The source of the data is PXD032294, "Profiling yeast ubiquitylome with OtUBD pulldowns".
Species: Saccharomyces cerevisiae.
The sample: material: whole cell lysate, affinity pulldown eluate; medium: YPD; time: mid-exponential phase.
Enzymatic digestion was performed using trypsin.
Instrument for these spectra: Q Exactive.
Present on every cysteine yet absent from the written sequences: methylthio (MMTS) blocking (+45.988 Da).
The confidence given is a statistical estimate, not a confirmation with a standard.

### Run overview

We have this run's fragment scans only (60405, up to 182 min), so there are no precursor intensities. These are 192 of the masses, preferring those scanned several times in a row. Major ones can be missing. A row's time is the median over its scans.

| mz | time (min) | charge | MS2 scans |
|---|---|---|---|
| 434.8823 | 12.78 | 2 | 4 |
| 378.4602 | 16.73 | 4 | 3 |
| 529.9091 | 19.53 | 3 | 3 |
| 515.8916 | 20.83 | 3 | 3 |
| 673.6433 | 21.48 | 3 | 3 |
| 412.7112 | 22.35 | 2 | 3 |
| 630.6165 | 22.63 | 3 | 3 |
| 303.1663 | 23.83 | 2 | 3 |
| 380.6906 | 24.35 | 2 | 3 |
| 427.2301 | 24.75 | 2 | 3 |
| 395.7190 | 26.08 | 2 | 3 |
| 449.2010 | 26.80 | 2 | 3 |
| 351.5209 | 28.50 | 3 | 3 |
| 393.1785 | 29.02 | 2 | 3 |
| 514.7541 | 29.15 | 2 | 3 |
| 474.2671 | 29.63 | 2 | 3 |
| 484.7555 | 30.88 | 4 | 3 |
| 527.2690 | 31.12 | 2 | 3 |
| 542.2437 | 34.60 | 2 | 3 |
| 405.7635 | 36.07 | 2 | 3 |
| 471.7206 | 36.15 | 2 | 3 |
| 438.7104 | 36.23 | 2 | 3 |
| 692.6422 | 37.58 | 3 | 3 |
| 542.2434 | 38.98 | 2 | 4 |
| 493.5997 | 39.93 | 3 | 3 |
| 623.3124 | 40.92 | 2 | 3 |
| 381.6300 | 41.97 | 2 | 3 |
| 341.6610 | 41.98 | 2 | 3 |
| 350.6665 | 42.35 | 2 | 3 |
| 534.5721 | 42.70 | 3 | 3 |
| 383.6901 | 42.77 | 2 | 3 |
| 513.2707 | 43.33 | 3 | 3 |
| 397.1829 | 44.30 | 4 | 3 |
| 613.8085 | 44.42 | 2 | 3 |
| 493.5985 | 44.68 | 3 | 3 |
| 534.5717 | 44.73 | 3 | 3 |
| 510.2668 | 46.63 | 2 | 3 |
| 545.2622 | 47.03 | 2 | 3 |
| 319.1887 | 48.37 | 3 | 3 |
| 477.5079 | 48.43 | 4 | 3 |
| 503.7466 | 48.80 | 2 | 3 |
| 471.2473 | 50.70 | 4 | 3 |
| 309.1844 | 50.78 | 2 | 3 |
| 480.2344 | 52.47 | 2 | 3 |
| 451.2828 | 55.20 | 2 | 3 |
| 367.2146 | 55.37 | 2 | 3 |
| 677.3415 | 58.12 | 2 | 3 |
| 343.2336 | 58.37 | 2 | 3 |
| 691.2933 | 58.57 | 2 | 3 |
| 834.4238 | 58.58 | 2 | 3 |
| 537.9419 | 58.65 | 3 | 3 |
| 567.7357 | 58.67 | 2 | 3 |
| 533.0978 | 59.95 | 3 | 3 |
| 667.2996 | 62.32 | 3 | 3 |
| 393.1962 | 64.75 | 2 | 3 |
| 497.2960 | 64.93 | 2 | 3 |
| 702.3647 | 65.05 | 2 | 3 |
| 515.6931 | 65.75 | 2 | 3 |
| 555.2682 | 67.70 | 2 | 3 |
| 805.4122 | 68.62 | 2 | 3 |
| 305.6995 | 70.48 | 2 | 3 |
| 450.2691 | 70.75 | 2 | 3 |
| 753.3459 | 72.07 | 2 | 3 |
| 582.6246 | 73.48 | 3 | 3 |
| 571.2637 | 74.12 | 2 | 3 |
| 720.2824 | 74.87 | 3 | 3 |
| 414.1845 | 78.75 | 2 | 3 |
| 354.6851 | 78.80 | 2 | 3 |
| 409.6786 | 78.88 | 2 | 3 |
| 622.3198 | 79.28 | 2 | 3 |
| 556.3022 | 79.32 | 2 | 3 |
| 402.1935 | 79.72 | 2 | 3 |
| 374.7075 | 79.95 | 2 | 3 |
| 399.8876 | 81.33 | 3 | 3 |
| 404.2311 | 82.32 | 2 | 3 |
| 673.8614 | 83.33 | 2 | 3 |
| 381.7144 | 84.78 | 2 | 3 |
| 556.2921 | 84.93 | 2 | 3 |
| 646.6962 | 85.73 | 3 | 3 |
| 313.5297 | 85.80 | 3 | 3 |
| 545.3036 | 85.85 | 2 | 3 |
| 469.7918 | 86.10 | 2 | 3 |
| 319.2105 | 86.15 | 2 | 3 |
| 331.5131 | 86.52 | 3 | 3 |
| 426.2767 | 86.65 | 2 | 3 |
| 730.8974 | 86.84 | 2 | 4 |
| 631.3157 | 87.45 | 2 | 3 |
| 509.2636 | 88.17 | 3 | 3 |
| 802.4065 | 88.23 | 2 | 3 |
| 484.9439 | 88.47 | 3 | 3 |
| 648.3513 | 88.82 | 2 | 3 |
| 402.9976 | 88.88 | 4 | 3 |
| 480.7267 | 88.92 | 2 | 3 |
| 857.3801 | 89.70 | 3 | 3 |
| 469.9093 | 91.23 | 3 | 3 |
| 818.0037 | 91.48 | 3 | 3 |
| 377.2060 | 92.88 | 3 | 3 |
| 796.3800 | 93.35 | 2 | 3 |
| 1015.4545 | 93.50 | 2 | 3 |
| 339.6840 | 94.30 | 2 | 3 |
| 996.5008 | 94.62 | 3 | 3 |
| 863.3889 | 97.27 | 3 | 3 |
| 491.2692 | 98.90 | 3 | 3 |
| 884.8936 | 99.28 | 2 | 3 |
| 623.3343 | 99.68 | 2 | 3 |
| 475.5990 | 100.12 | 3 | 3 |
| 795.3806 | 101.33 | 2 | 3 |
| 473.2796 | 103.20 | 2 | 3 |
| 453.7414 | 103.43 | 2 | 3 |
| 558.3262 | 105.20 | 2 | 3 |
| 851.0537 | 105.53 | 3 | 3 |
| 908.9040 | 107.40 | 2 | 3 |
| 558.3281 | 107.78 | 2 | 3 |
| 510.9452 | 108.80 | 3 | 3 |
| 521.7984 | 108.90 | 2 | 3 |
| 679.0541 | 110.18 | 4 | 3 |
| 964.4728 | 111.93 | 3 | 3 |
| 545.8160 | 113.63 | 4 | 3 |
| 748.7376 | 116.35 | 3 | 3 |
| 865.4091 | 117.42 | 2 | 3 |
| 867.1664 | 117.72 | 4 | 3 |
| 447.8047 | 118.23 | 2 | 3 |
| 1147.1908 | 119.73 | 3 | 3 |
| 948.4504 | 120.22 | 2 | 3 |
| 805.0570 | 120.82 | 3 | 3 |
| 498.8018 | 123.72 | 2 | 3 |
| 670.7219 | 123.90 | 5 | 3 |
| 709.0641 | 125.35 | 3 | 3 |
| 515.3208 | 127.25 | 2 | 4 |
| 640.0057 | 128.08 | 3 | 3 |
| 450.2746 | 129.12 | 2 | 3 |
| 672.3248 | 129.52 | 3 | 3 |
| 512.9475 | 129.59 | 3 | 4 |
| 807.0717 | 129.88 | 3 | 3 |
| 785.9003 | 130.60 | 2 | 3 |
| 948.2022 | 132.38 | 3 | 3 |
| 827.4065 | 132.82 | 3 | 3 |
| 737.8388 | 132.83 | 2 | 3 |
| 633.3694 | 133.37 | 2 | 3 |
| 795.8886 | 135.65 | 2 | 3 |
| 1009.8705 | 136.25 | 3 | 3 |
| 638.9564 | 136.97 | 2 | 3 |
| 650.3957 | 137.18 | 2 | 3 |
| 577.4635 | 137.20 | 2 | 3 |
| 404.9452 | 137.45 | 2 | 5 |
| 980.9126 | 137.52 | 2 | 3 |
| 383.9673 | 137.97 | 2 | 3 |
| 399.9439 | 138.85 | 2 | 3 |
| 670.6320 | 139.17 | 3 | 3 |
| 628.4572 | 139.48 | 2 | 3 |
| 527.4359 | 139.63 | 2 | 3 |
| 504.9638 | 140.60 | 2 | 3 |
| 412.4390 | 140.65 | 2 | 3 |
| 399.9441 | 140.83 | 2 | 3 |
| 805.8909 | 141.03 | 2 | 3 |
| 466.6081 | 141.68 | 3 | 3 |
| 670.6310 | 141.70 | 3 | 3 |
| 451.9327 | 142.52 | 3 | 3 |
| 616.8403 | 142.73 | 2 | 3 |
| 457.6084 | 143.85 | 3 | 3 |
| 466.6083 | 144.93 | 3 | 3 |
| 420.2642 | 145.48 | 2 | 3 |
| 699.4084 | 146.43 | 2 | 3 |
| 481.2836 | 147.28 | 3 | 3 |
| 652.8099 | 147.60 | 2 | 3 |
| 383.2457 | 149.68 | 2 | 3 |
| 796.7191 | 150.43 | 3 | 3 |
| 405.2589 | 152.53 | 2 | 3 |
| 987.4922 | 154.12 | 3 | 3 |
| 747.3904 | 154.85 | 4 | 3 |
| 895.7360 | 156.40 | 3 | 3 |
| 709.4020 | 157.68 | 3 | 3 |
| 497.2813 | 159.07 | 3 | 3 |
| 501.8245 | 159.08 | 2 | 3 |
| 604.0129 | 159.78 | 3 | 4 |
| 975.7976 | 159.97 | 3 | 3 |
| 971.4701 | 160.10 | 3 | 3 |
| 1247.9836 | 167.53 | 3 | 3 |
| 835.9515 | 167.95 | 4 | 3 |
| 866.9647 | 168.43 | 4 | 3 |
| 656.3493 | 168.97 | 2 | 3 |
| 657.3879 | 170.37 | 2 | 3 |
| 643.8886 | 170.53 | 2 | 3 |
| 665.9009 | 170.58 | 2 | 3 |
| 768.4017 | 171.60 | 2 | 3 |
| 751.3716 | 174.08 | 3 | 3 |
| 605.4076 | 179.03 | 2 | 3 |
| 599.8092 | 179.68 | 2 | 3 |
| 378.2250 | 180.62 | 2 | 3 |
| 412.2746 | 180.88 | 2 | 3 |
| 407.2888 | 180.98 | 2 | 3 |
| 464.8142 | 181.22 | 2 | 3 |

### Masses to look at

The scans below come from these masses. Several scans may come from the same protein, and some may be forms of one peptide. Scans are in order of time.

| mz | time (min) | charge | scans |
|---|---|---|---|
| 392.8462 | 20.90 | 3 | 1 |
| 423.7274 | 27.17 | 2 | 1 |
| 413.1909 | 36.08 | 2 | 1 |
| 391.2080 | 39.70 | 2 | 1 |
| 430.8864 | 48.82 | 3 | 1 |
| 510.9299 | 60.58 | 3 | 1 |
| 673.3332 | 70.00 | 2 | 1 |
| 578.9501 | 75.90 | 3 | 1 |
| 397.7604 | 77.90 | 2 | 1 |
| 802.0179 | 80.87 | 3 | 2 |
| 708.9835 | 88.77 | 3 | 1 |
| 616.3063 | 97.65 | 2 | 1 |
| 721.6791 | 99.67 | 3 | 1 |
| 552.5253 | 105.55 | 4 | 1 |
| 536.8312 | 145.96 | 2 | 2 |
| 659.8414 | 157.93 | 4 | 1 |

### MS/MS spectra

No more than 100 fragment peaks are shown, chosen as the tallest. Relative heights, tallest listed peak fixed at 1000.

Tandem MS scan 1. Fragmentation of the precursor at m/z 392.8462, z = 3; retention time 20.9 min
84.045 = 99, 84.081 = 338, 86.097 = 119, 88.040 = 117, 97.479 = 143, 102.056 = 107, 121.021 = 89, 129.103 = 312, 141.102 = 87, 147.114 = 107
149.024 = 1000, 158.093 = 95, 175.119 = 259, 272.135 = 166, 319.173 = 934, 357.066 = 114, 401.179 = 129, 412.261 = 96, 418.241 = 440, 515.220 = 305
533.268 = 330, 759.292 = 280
Fragment matches: 84.045 imm. E-H2O, 88.040 imm. D, 102.056 imm. E, 158.093 y1-NH3, 175.119 y1, 272.135 b2, 319.173 y3, 401.179 b3, 418.241 y4, 515.220 b4, 533.268 y5, 759.292 b6
Candidates, best first:
1. RDENEDVSGR (99%)

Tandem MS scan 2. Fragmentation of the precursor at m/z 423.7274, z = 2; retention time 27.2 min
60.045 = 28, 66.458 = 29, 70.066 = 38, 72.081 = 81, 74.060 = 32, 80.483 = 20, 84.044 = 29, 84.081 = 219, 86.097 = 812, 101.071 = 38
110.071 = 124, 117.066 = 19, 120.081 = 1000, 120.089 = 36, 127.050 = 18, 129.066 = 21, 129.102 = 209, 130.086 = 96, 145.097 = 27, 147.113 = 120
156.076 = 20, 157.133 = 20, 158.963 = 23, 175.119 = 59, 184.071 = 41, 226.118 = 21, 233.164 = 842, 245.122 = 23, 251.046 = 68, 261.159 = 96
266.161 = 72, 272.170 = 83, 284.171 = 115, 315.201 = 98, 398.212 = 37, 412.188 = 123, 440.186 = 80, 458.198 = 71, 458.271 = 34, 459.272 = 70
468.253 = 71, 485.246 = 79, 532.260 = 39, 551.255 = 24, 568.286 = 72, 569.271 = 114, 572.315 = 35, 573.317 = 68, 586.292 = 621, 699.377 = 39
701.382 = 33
Fragment matches: 60.045 imm. S, 74.060 imm. T, 84.081 imm. K-NH3, 86.097 imm. L/I, 110.071 imm. H, 120.081 imm. F, 129.102 y1-H2O, 130.086 y1-NH3, 147.113 y1, 233.164 a2, 261.159 b2, 266.161 y2-H2O, 284.171 y2, 398.212 y3, 440.186 int. TSNH, 485.246 y4, 568.286 y5-H2O, 569.271 y5-NH3, 586.292 y5, 699.377 y6
Candidates, best first:
1. FITSNHK (99%)

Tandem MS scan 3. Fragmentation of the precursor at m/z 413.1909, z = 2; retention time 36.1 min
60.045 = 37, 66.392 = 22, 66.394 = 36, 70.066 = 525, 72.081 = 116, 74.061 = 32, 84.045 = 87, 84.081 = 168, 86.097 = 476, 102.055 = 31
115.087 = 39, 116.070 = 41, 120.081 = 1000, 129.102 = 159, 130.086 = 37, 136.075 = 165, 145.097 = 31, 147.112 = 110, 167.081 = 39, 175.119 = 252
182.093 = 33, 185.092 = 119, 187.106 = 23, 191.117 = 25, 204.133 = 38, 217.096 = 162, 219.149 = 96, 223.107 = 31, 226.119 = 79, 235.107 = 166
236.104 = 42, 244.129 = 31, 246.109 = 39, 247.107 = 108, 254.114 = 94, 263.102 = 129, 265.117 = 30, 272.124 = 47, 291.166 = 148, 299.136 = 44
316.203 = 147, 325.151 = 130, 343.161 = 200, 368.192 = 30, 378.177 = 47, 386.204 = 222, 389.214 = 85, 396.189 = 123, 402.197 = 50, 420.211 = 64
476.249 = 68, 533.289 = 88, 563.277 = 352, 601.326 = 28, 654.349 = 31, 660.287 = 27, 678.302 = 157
Fragment matches: 60.045 imm. S, 72.081 imm. V, 120.081 imm. F, 175.119 y1, 235.107 a2, 263.102 b2, 389.214 y3, 476.249 y4, 563.277 y5, 660.287 y6-H2O, 678.302 y6
Candidates, best first:
1. FDSSVDR (99%)

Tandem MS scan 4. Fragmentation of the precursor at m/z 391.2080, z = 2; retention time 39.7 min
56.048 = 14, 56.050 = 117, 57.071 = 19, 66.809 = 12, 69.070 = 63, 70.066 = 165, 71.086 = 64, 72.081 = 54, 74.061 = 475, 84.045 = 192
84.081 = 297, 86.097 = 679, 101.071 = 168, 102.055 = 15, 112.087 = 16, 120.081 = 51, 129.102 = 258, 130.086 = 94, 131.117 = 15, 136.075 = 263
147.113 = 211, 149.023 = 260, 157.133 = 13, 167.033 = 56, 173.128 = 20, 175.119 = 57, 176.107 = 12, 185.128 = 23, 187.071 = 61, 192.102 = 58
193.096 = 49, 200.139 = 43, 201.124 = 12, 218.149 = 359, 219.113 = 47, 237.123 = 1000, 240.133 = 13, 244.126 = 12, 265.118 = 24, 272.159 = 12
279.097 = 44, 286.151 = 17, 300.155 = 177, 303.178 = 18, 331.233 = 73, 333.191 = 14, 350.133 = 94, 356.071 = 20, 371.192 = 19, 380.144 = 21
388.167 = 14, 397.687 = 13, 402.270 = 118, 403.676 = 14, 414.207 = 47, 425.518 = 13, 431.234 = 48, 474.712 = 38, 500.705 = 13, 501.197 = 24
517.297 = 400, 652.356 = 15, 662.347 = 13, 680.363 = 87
Fragment matches: 74.061 a1, 84.081 imm. K-NH3, 86.097 imm. L/I, 129.102 y1-H2O, 130.086 y1-NH3, 136.075 imm. Y, 147.113 y1, 157.133 int. AI-CO, 185.128 int. AI, 187.071 int. DA, 200.139 y2-H2O, 201.124 y2-NH3, 218.149 y2, 237.123 a2, 265.118 b2, 279.097 int. YD, 300.155 int. DAI, 331.233 y3, 350.133 int. YDA, 371.192 int. DAIA, 380.144 b3, 402.270 y4, 517.297 y5, 662.347 y6-H2O, 680.363 y6
Candidates, best first:
1. TYDAIAK (99%)

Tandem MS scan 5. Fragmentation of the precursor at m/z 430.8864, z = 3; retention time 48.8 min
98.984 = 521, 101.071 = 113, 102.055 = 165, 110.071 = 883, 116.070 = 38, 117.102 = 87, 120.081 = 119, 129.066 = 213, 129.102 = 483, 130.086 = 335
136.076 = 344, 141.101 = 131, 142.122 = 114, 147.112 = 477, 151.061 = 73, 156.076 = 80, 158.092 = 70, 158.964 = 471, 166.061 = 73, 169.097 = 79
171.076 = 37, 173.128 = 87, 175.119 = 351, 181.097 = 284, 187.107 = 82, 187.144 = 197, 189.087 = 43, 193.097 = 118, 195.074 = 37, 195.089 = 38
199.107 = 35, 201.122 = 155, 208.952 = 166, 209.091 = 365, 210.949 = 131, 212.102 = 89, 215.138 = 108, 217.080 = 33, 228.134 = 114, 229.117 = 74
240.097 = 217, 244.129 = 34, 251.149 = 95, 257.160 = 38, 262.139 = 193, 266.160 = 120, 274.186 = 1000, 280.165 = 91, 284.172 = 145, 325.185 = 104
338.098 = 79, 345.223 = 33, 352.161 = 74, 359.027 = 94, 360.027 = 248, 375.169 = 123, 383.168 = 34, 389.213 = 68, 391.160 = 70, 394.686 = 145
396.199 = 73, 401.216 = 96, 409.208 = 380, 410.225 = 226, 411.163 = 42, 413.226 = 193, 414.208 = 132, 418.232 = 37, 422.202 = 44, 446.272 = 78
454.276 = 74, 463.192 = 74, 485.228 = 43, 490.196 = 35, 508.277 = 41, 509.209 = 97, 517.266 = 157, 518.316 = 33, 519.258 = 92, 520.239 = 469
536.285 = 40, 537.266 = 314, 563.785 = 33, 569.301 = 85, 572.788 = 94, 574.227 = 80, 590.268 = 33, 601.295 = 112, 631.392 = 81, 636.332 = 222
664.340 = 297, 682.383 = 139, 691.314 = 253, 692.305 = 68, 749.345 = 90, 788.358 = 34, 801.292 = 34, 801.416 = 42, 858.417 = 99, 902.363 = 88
Fragment matches: 101.071 imm. Q, 102.055 a1, 110.071 imm. H, 129.102 y1-H2O, 130.086 y1-NH3, 147.112 y1, 240.097 b2-H2O, 266.160 y2-H2O, 284.172 y2, 352.161 int. DVH, 401.216 y7-H2O++, 410.225 y7++, 454.276 y4, 517.266 y9++, 569.301 y5, 572.788 y10-NH3++, 682.383 y6
Candidates, best first:
1. EQDVHLDGIHK (99%)

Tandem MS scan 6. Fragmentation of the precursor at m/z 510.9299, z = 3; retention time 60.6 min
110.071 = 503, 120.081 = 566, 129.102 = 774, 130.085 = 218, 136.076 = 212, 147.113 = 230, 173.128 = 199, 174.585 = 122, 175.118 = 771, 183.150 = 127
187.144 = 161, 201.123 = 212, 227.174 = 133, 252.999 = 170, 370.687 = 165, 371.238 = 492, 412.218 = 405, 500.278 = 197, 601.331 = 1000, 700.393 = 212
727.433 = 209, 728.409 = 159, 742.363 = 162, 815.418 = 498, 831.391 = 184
Fragment matches: 173.128 int. SL-CO, 175.118 y1, 201.123 int. SL, 371.238 y3, 500.278 y4, 601.331 y5, 700.393 y6, 815.418 y7, 831.391 b8
Candidates, best first:
1. GKESNSLDVTEPVR (90%)

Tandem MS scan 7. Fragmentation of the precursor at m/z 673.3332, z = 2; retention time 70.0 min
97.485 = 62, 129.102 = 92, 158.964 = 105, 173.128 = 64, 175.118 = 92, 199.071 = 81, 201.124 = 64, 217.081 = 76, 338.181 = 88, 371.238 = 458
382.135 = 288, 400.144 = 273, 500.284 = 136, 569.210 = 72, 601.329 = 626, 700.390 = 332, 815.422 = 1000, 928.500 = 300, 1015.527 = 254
Relative to scan 6, the neutral mass is about 185.12 Da lighter. Shared peaks include that scan's y1, y3, y4, y5, y6 and y7.
Fragment matches: 173.128 int. SL-CO, 175.118 y1, 199.071 b2-H2O, 201.124 int. SL, 217.081 b2, 371.238 y3, 400.144 b4-H2O, 500.284 y4, 601.329 y5, 700.390 y6, 815.422 y7, 928.500 y8, 1015.527 y9
Candidates, best first:
1. ESNSLDVTEPVR (99%)

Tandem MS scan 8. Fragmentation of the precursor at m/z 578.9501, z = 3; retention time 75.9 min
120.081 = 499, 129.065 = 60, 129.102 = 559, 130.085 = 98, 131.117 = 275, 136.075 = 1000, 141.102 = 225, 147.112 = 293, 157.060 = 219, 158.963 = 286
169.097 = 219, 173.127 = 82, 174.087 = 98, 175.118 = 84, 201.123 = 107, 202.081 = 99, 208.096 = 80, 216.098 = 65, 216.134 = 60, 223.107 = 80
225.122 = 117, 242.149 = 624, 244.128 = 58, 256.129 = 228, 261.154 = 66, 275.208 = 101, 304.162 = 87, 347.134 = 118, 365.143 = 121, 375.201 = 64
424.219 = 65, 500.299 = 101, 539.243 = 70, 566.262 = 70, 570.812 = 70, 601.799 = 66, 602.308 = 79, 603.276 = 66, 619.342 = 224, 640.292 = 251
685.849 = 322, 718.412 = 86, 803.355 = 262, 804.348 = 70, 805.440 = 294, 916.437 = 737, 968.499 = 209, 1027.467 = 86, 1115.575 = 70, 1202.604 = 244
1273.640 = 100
Fragment matches: 120.081 imm. F, 129.102 y1-H2O, 130.085 y1-NH3, 136.075 imm. Y, 141.102 int. PA-CO, 147.112 y1, 169.097 int. PA, 174.087 a2, 202.081 b2, 216.098 int. NT, 256.129 int. PAS, 275.208 y2, 347.134 b3-H2O, 365.143 b3, 566.262 int. PASFY, 601.799 y10++, 602.308 y5-NH3, 619.342 y5, 685.849 y12++, 718.412 y6, 805.440 y7, 968.499 y8, 1115.575 y9, 1202.604 y10, 1273.640 y11
Candidates, best first:
1. NSYPASFYSVNTEKK (99%)
Another precursor seems to contribute: IQLYTDYNK (2+), giving 242.149 b2, 261.154 y2, 424.219 y3, 539.243 y4, 640.292 y5, 803.355 y6, 916.437 y7

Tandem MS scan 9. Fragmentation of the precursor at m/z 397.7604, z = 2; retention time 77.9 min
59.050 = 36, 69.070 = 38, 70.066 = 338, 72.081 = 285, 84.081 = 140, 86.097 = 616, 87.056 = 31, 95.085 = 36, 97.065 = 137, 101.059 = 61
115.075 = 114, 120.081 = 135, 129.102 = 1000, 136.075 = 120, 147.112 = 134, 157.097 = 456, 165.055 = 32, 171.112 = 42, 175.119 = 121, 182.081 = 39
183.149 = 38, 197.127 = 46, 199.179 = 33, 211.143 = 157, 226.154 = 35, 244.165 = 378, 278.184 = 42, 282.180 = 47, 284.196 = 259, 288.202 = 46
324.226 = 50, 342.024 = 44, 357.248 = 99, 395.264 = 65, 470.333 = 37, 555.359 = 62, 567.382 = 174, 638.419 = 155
Fragment matches: 70.066 imm. P, 72.081 imm. V, 84.081 imm. K-NH3, 86.097 imm. L/I, 129.102 a2, 147.112 y1, 157.097 b2, 171.112 int. VA, 183.149 int. PL-CO, 211.143 int. PL, 226.154 y2-H2O, 244.165 y2, 282.180 int. APL, 284.196 y5++, 324.226 int. PLL, 357.248 y3, 395.264 int. APLL, 470.333 y4, 567.382 y5, 638.419 y6
Candidates, best first:
1. GVAPLLPK (99%)

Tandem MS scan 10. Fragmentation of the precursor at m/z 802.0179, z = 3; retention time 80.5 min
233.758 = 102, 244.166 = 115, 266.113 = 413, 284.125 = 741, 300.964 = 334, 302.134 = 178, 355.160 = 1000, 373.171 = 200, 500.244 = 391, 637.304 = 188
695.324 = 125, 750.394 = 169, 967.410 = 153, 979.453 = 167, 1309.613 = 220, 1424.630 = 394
Fragment matches: 284.125 b3-H2O, 302.134 b3, 355.160 b4-H2O, 373.171 b4, 500.244 y4, 637.304 y5, 750.394 y6, 979.453 y8, 1309.613 y12, 1424.630 y13
Candidates, best first:
1. [Acetyl]-ASTAVM[Oxidation]M[Oxidation]DVDSSGVNDLHHSEK (90%)

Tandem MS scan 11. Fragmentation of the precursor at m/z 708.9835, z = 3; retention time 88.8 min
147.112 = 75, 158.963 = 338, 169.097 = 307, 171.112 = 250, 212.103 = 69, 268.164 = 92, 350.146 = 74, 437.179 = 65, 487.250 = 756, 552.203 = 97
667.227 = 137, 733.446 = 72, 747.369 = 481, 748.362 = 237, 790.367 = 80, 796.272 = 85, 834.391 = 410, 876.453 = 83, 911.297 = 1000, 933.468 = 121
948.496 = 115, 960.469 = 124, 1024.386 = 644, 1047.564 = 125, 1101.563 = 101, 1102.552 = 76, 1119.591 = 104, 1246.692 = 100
Fragment matches: 147.112 y1, 169.097 int. PA, 171.112 int. AV, 212.103 int. PN, 268.164 int. PAV, 350.146 b3, 437.179 b4, 487.250 y4, 552.203 b5, 667.227 b6, 747.369 y6, 796.272 b7, 834.391 y7, 911.297 b8, 933.468 y8, 1024.386 b9, 1101.563 y10
Candidates, best first:
1. [Gln->pyro-Glu]-QTHSDDEDLPAVSPYPNEK (99%)

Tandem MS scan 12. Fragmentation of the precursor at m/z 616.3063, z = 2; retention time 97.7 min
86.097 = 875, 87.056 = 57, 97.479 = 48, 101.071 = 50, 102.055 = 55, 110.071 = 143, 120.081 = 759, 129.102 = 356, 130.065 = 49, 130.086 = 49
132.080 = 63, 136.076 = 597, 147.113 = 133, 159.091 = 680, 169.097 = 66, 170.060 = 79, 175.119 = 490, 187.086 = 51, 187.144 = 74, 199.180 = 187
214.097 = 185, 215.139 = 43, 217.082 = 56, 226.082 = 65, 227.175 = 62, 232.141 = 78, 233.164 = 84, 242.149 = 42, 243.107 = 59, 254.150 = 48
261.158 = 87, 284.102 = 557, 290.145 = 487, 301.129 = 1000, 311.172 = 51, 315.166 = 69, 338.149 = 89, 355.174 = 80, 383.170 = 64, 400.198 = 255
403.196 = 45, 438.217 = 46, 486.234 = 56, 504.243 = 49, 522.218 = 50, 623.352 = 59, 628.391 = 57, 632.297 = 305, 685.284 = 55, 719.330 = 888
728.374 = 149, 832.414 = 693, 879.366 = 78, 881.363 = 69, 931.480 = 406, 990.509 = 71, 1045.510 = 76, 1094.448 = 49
Fragment matches: 86.097 imm. L/I, 87.056 imm. N, 159.091 imm. W, 175.119 y1, 284.102 b2-NH3, 290.145 y2, 301.129 b2, 315.166 int. SGAV, 383.170 b3-NH3, 400.198 b3, 486.234 y4-H2O, 504.243 y4, 632.297 y6, 719.330 y7, 728.374 b7, 832.414 y8, 931.480 y9
Candidates, best first:
1. WNVISGAVDDR (99%)

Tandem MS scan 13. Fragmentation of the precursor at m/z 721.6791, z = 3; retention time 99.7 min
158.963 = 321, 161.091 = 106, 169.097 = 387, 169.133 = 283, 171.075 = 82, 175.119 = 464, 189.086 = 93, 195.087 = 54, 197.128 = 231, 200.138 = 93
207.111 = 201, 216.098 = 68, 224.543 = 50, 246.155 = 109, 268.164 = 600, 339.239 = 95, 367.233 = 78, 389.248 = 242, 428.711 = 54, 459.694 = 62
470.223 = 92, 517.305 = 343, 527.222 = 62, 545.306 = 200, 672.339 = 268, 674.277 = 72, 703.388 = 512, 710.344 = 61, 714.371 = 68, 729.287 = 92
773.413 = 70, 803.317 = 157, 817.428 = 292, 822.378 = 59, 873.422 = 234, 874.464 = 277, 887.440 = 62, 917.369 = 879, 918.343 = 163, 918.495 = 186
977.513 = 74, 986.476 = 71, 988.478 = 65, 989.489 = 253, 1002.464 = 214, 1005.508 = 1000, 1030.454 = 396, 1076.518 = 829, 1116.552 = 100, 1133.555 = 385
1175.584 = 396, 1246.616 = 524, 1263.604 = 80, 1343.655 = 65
Fragment matches: 161.091 a2, 171.075 b2-H2O, 175.119 y1, 189.086 b2, 216.098 int. QS, 389.248 y3, 517.305 y4, 527.222 b5, 672.339 y11-NH3++, 674.277 b6, 703.388 y5, 803.317 b7, 817.428 y6, 887.440 y14++, 917.369 b8, 988.478 y8-NH3, 1002.464 a9, 1005.508 y8, 1030.454 b9, 1116.552 y9-NH3, 1133.555 y9, 1343.655 y11-NH3
Candidates, best first:
1. TSSNHFENIQSTNWQTLR (99%)
Another precursor seems to contribute: VPAVSDTVEQLER (2+), giving 197.128 b2, 268.164 b3, 367.233 b4, 773.413 y6, 874.464 y7, 989.489 y8, 1076.518 y9, 1175.584 y10, 1246.616 y11

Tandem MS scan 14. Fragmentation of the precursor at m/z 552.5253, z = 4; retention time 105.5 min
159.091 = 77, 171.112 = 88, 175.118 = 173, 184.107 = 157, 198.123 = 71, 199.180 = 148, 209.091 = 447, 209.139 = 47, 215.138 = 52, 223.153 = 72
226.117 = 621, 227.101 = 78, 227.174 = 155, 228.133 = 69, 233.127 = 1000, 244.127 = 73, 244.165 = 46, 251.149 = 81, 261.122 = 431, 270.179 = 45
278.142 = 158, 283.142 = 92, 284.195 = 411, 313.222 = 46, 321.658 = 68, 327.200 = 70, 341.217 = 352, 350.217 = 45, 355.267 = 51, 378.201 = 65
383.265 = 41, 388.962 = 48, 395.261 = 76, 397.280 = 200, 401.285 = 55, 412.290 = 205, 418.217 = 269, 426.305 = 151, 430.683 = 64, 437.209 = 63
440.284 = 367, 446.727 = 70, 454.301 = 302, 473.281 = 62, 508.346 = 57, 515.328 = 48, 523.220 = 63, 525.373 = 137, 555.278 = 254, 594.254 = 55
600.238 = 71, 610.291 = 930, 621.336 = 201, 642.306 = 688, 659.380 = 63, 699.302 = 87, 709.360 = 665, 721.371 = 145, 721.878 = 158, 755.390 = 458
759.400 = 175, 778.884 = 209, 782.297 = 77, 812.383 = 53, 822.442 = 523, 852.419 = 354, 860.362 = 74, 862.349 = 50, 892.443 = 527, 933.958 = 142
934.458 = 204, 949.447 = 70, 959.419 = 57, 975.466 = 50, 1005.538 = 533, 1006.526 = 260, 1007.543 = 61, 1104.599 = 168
Fragment matches: 159.091 imm. W, 175.118 y1, 226.117 b2-H2O, 227.101 b2-NH3, 244.127 b2, 278.142 y4++, 321.658 y5++, 350.217 int. HVI, 378.201 y6++, 418.217 y3, 437.209 int. AEHV, 446.727 y7++, 555.278 y4, 594.254 int. PYFDA, 621.336 y10++, 642.306 y5, 721.371 y12++, 721.878 y12++ M+1, 755.390 y6, 778.884 y13++, 852.419 y14++, 892.443 y7, 933.958 y15++, 934.458 y15++ M+1, 1005.538 y8, 1104.599 y9
Candidates, best first:
1. DKPYFDAEHVIHISHGWR (99%)

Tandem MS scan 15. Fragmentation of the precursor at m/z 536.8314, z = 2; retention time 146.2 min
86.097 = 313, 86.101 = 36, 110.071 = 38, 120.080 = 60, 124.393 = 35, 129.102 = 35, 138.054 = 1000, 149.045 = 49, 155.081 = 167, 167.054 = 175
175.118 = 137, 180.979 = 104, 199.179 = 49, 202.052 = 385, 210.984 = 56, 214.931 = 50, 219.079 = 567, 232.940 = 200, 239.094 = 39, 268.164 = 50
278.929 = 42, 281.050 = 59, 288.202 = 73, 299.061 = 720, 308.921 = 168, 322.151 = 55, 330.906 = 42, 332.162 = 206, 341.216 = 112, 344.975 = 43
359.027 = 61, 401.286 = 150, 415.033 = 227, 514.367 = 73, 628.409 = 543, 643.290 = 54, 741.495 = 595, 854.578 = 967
Fragment matches: 86.097 imm. L/I, 155.081 b2-CH4SO, 175.118 y1, 219.079 b2, 268.164 b3-CH4SO, 288.202 y2, 332.162 b3, 341.216 int. LIN, 401.286 y3, 514.367 y4, 628.409 y5, 741.495 y6, 854.578 y7
Candidates, best first:
1. AM[Oxidation]LINLILR (99%)

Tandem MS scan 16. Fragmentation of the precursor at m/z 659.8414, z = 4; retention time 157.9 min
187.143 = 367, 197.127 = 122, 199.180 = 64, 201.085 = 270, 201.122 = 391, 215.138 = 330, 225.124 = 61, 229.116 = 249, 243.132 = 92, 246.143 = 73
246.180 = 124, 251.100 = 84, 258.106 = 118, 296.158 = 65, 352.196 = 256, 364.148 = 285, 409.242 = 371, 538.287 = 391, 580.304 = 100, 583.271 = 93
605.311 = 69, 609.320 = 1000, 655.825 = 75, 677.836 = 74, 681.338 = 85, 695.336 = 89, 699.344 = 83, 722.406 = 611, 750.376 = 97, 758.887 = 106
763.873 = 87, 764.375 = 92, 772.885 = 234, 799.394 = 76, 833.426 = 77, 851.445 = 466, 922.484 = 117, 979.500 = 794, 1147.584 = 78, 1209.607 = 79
Fragment matches: 187.143 a2, 197.127 b2-H2O, 201.085 int. AE, 201.122 int. LD-CO, 215.138 b2, 225.124 int. EL-H2O, 229.116 int. LD, 243.132 int. EL, 246.180 y2, 258.106 int. GAE, 296.158 y5-H2O++, 352.196 b3, 364.148 int. AEY, 409.242 y3, 538.287 y4, 580.304 b5, 605.311 b11++, 609.320 y5, 655.825 b12++, 695.336 b6, 699.344 b13++, 722.406 y6, 763.873 b14-H2O++, 764.375 b14-NH3++, 772.885 b14++, 833.426 y7-H2O, 851.445 y7, 922.484 y8, 979.500 y9, 1209.607 b11
Candidates, best first:
1. LTHLDDSKGELTSFLGAEIAEYVK (99%)

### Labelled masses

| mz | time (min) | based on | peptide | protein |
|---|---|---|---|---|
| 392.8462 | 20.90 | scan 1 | RDENEDVSGR | TLG1 |
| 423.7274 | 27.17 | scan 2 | FITSNHK | RPN3 |
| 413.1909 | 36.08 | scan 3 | FDSSVDR | FPR1 |
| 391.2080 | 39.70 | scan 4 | TYDAIAK | GPP1 |
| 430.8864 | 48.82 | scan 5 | EQDVHLDGIHK | TLG1 |
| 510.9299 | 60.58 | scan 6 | GKESNSLDVTEPVR | TRS85 |
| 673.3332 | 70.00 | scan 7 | ESNSLDVTEPVR | TRS85 |
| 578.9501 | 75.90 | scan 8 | NSYPASFYSVNTEKK | RPN3 |
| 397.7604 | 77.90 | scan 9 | GVAPLLPK | GSH1 |
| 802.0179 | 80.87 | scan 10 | [Acetyl]-ASTAVM[Oxidation]M[Oxidation]DVDSSGVNDLHHSEK | RPN3 |
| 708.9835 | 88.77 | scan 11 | [Gln->pyro-Glu]-QTHSDDEDLPAVSPYPNEK | LYS1 |
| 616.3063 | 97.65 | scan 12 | WNVISGAVDDR | GSH1 |
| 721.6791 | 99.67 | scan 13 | TSSNHFENIQSTNWQTLR | GSH1 |
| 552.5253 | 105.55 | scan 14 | DKPYFDAEHVIHISHGWR | GPP1 |
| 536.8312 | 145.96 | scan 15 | AM[Oxidation]LINLILR | RPN3 |
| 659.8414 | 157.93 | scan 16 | LTHLDDSKGELTSFLGAEIAEYVK | GSH1 |

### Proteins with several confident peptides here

- Scans 1 and 5: 2 peptides of t-SNARE affecting a late Golgi compartment protein 1 (TLG1, Q03322). These scans cover residues 64-73 and 137-147 of its 224 residues.
- Scans 2, 8, 10 and 15: 4 peptides of 26S proteasome regulatory subunit RPN3 (RPN3, P40016). These scans cover residues 2-23, 95-101, 112-126 and 231-239 of its 523 residues.
- Scans 4 and 14: 2 peptides of Glycerol-1-phosphate phosphohydrolase 1 (GPP1, P41277). These scans cover residues 40-64 of its 250 residues.
- Scans 6 and 7: 2 peptides of Trafficking protein particle complex III-specific subunit 85 (TRS85, P46944). These scans cover residues 501-514 of its 698 residues.
- Scans 9, 12, 13 and 16: 4 peptides of Glutamate--cysteine ligase (GSH1, P32477). These scans cover residues 314-324, 330-337, 432-449 and 645-668 of its 678 residues.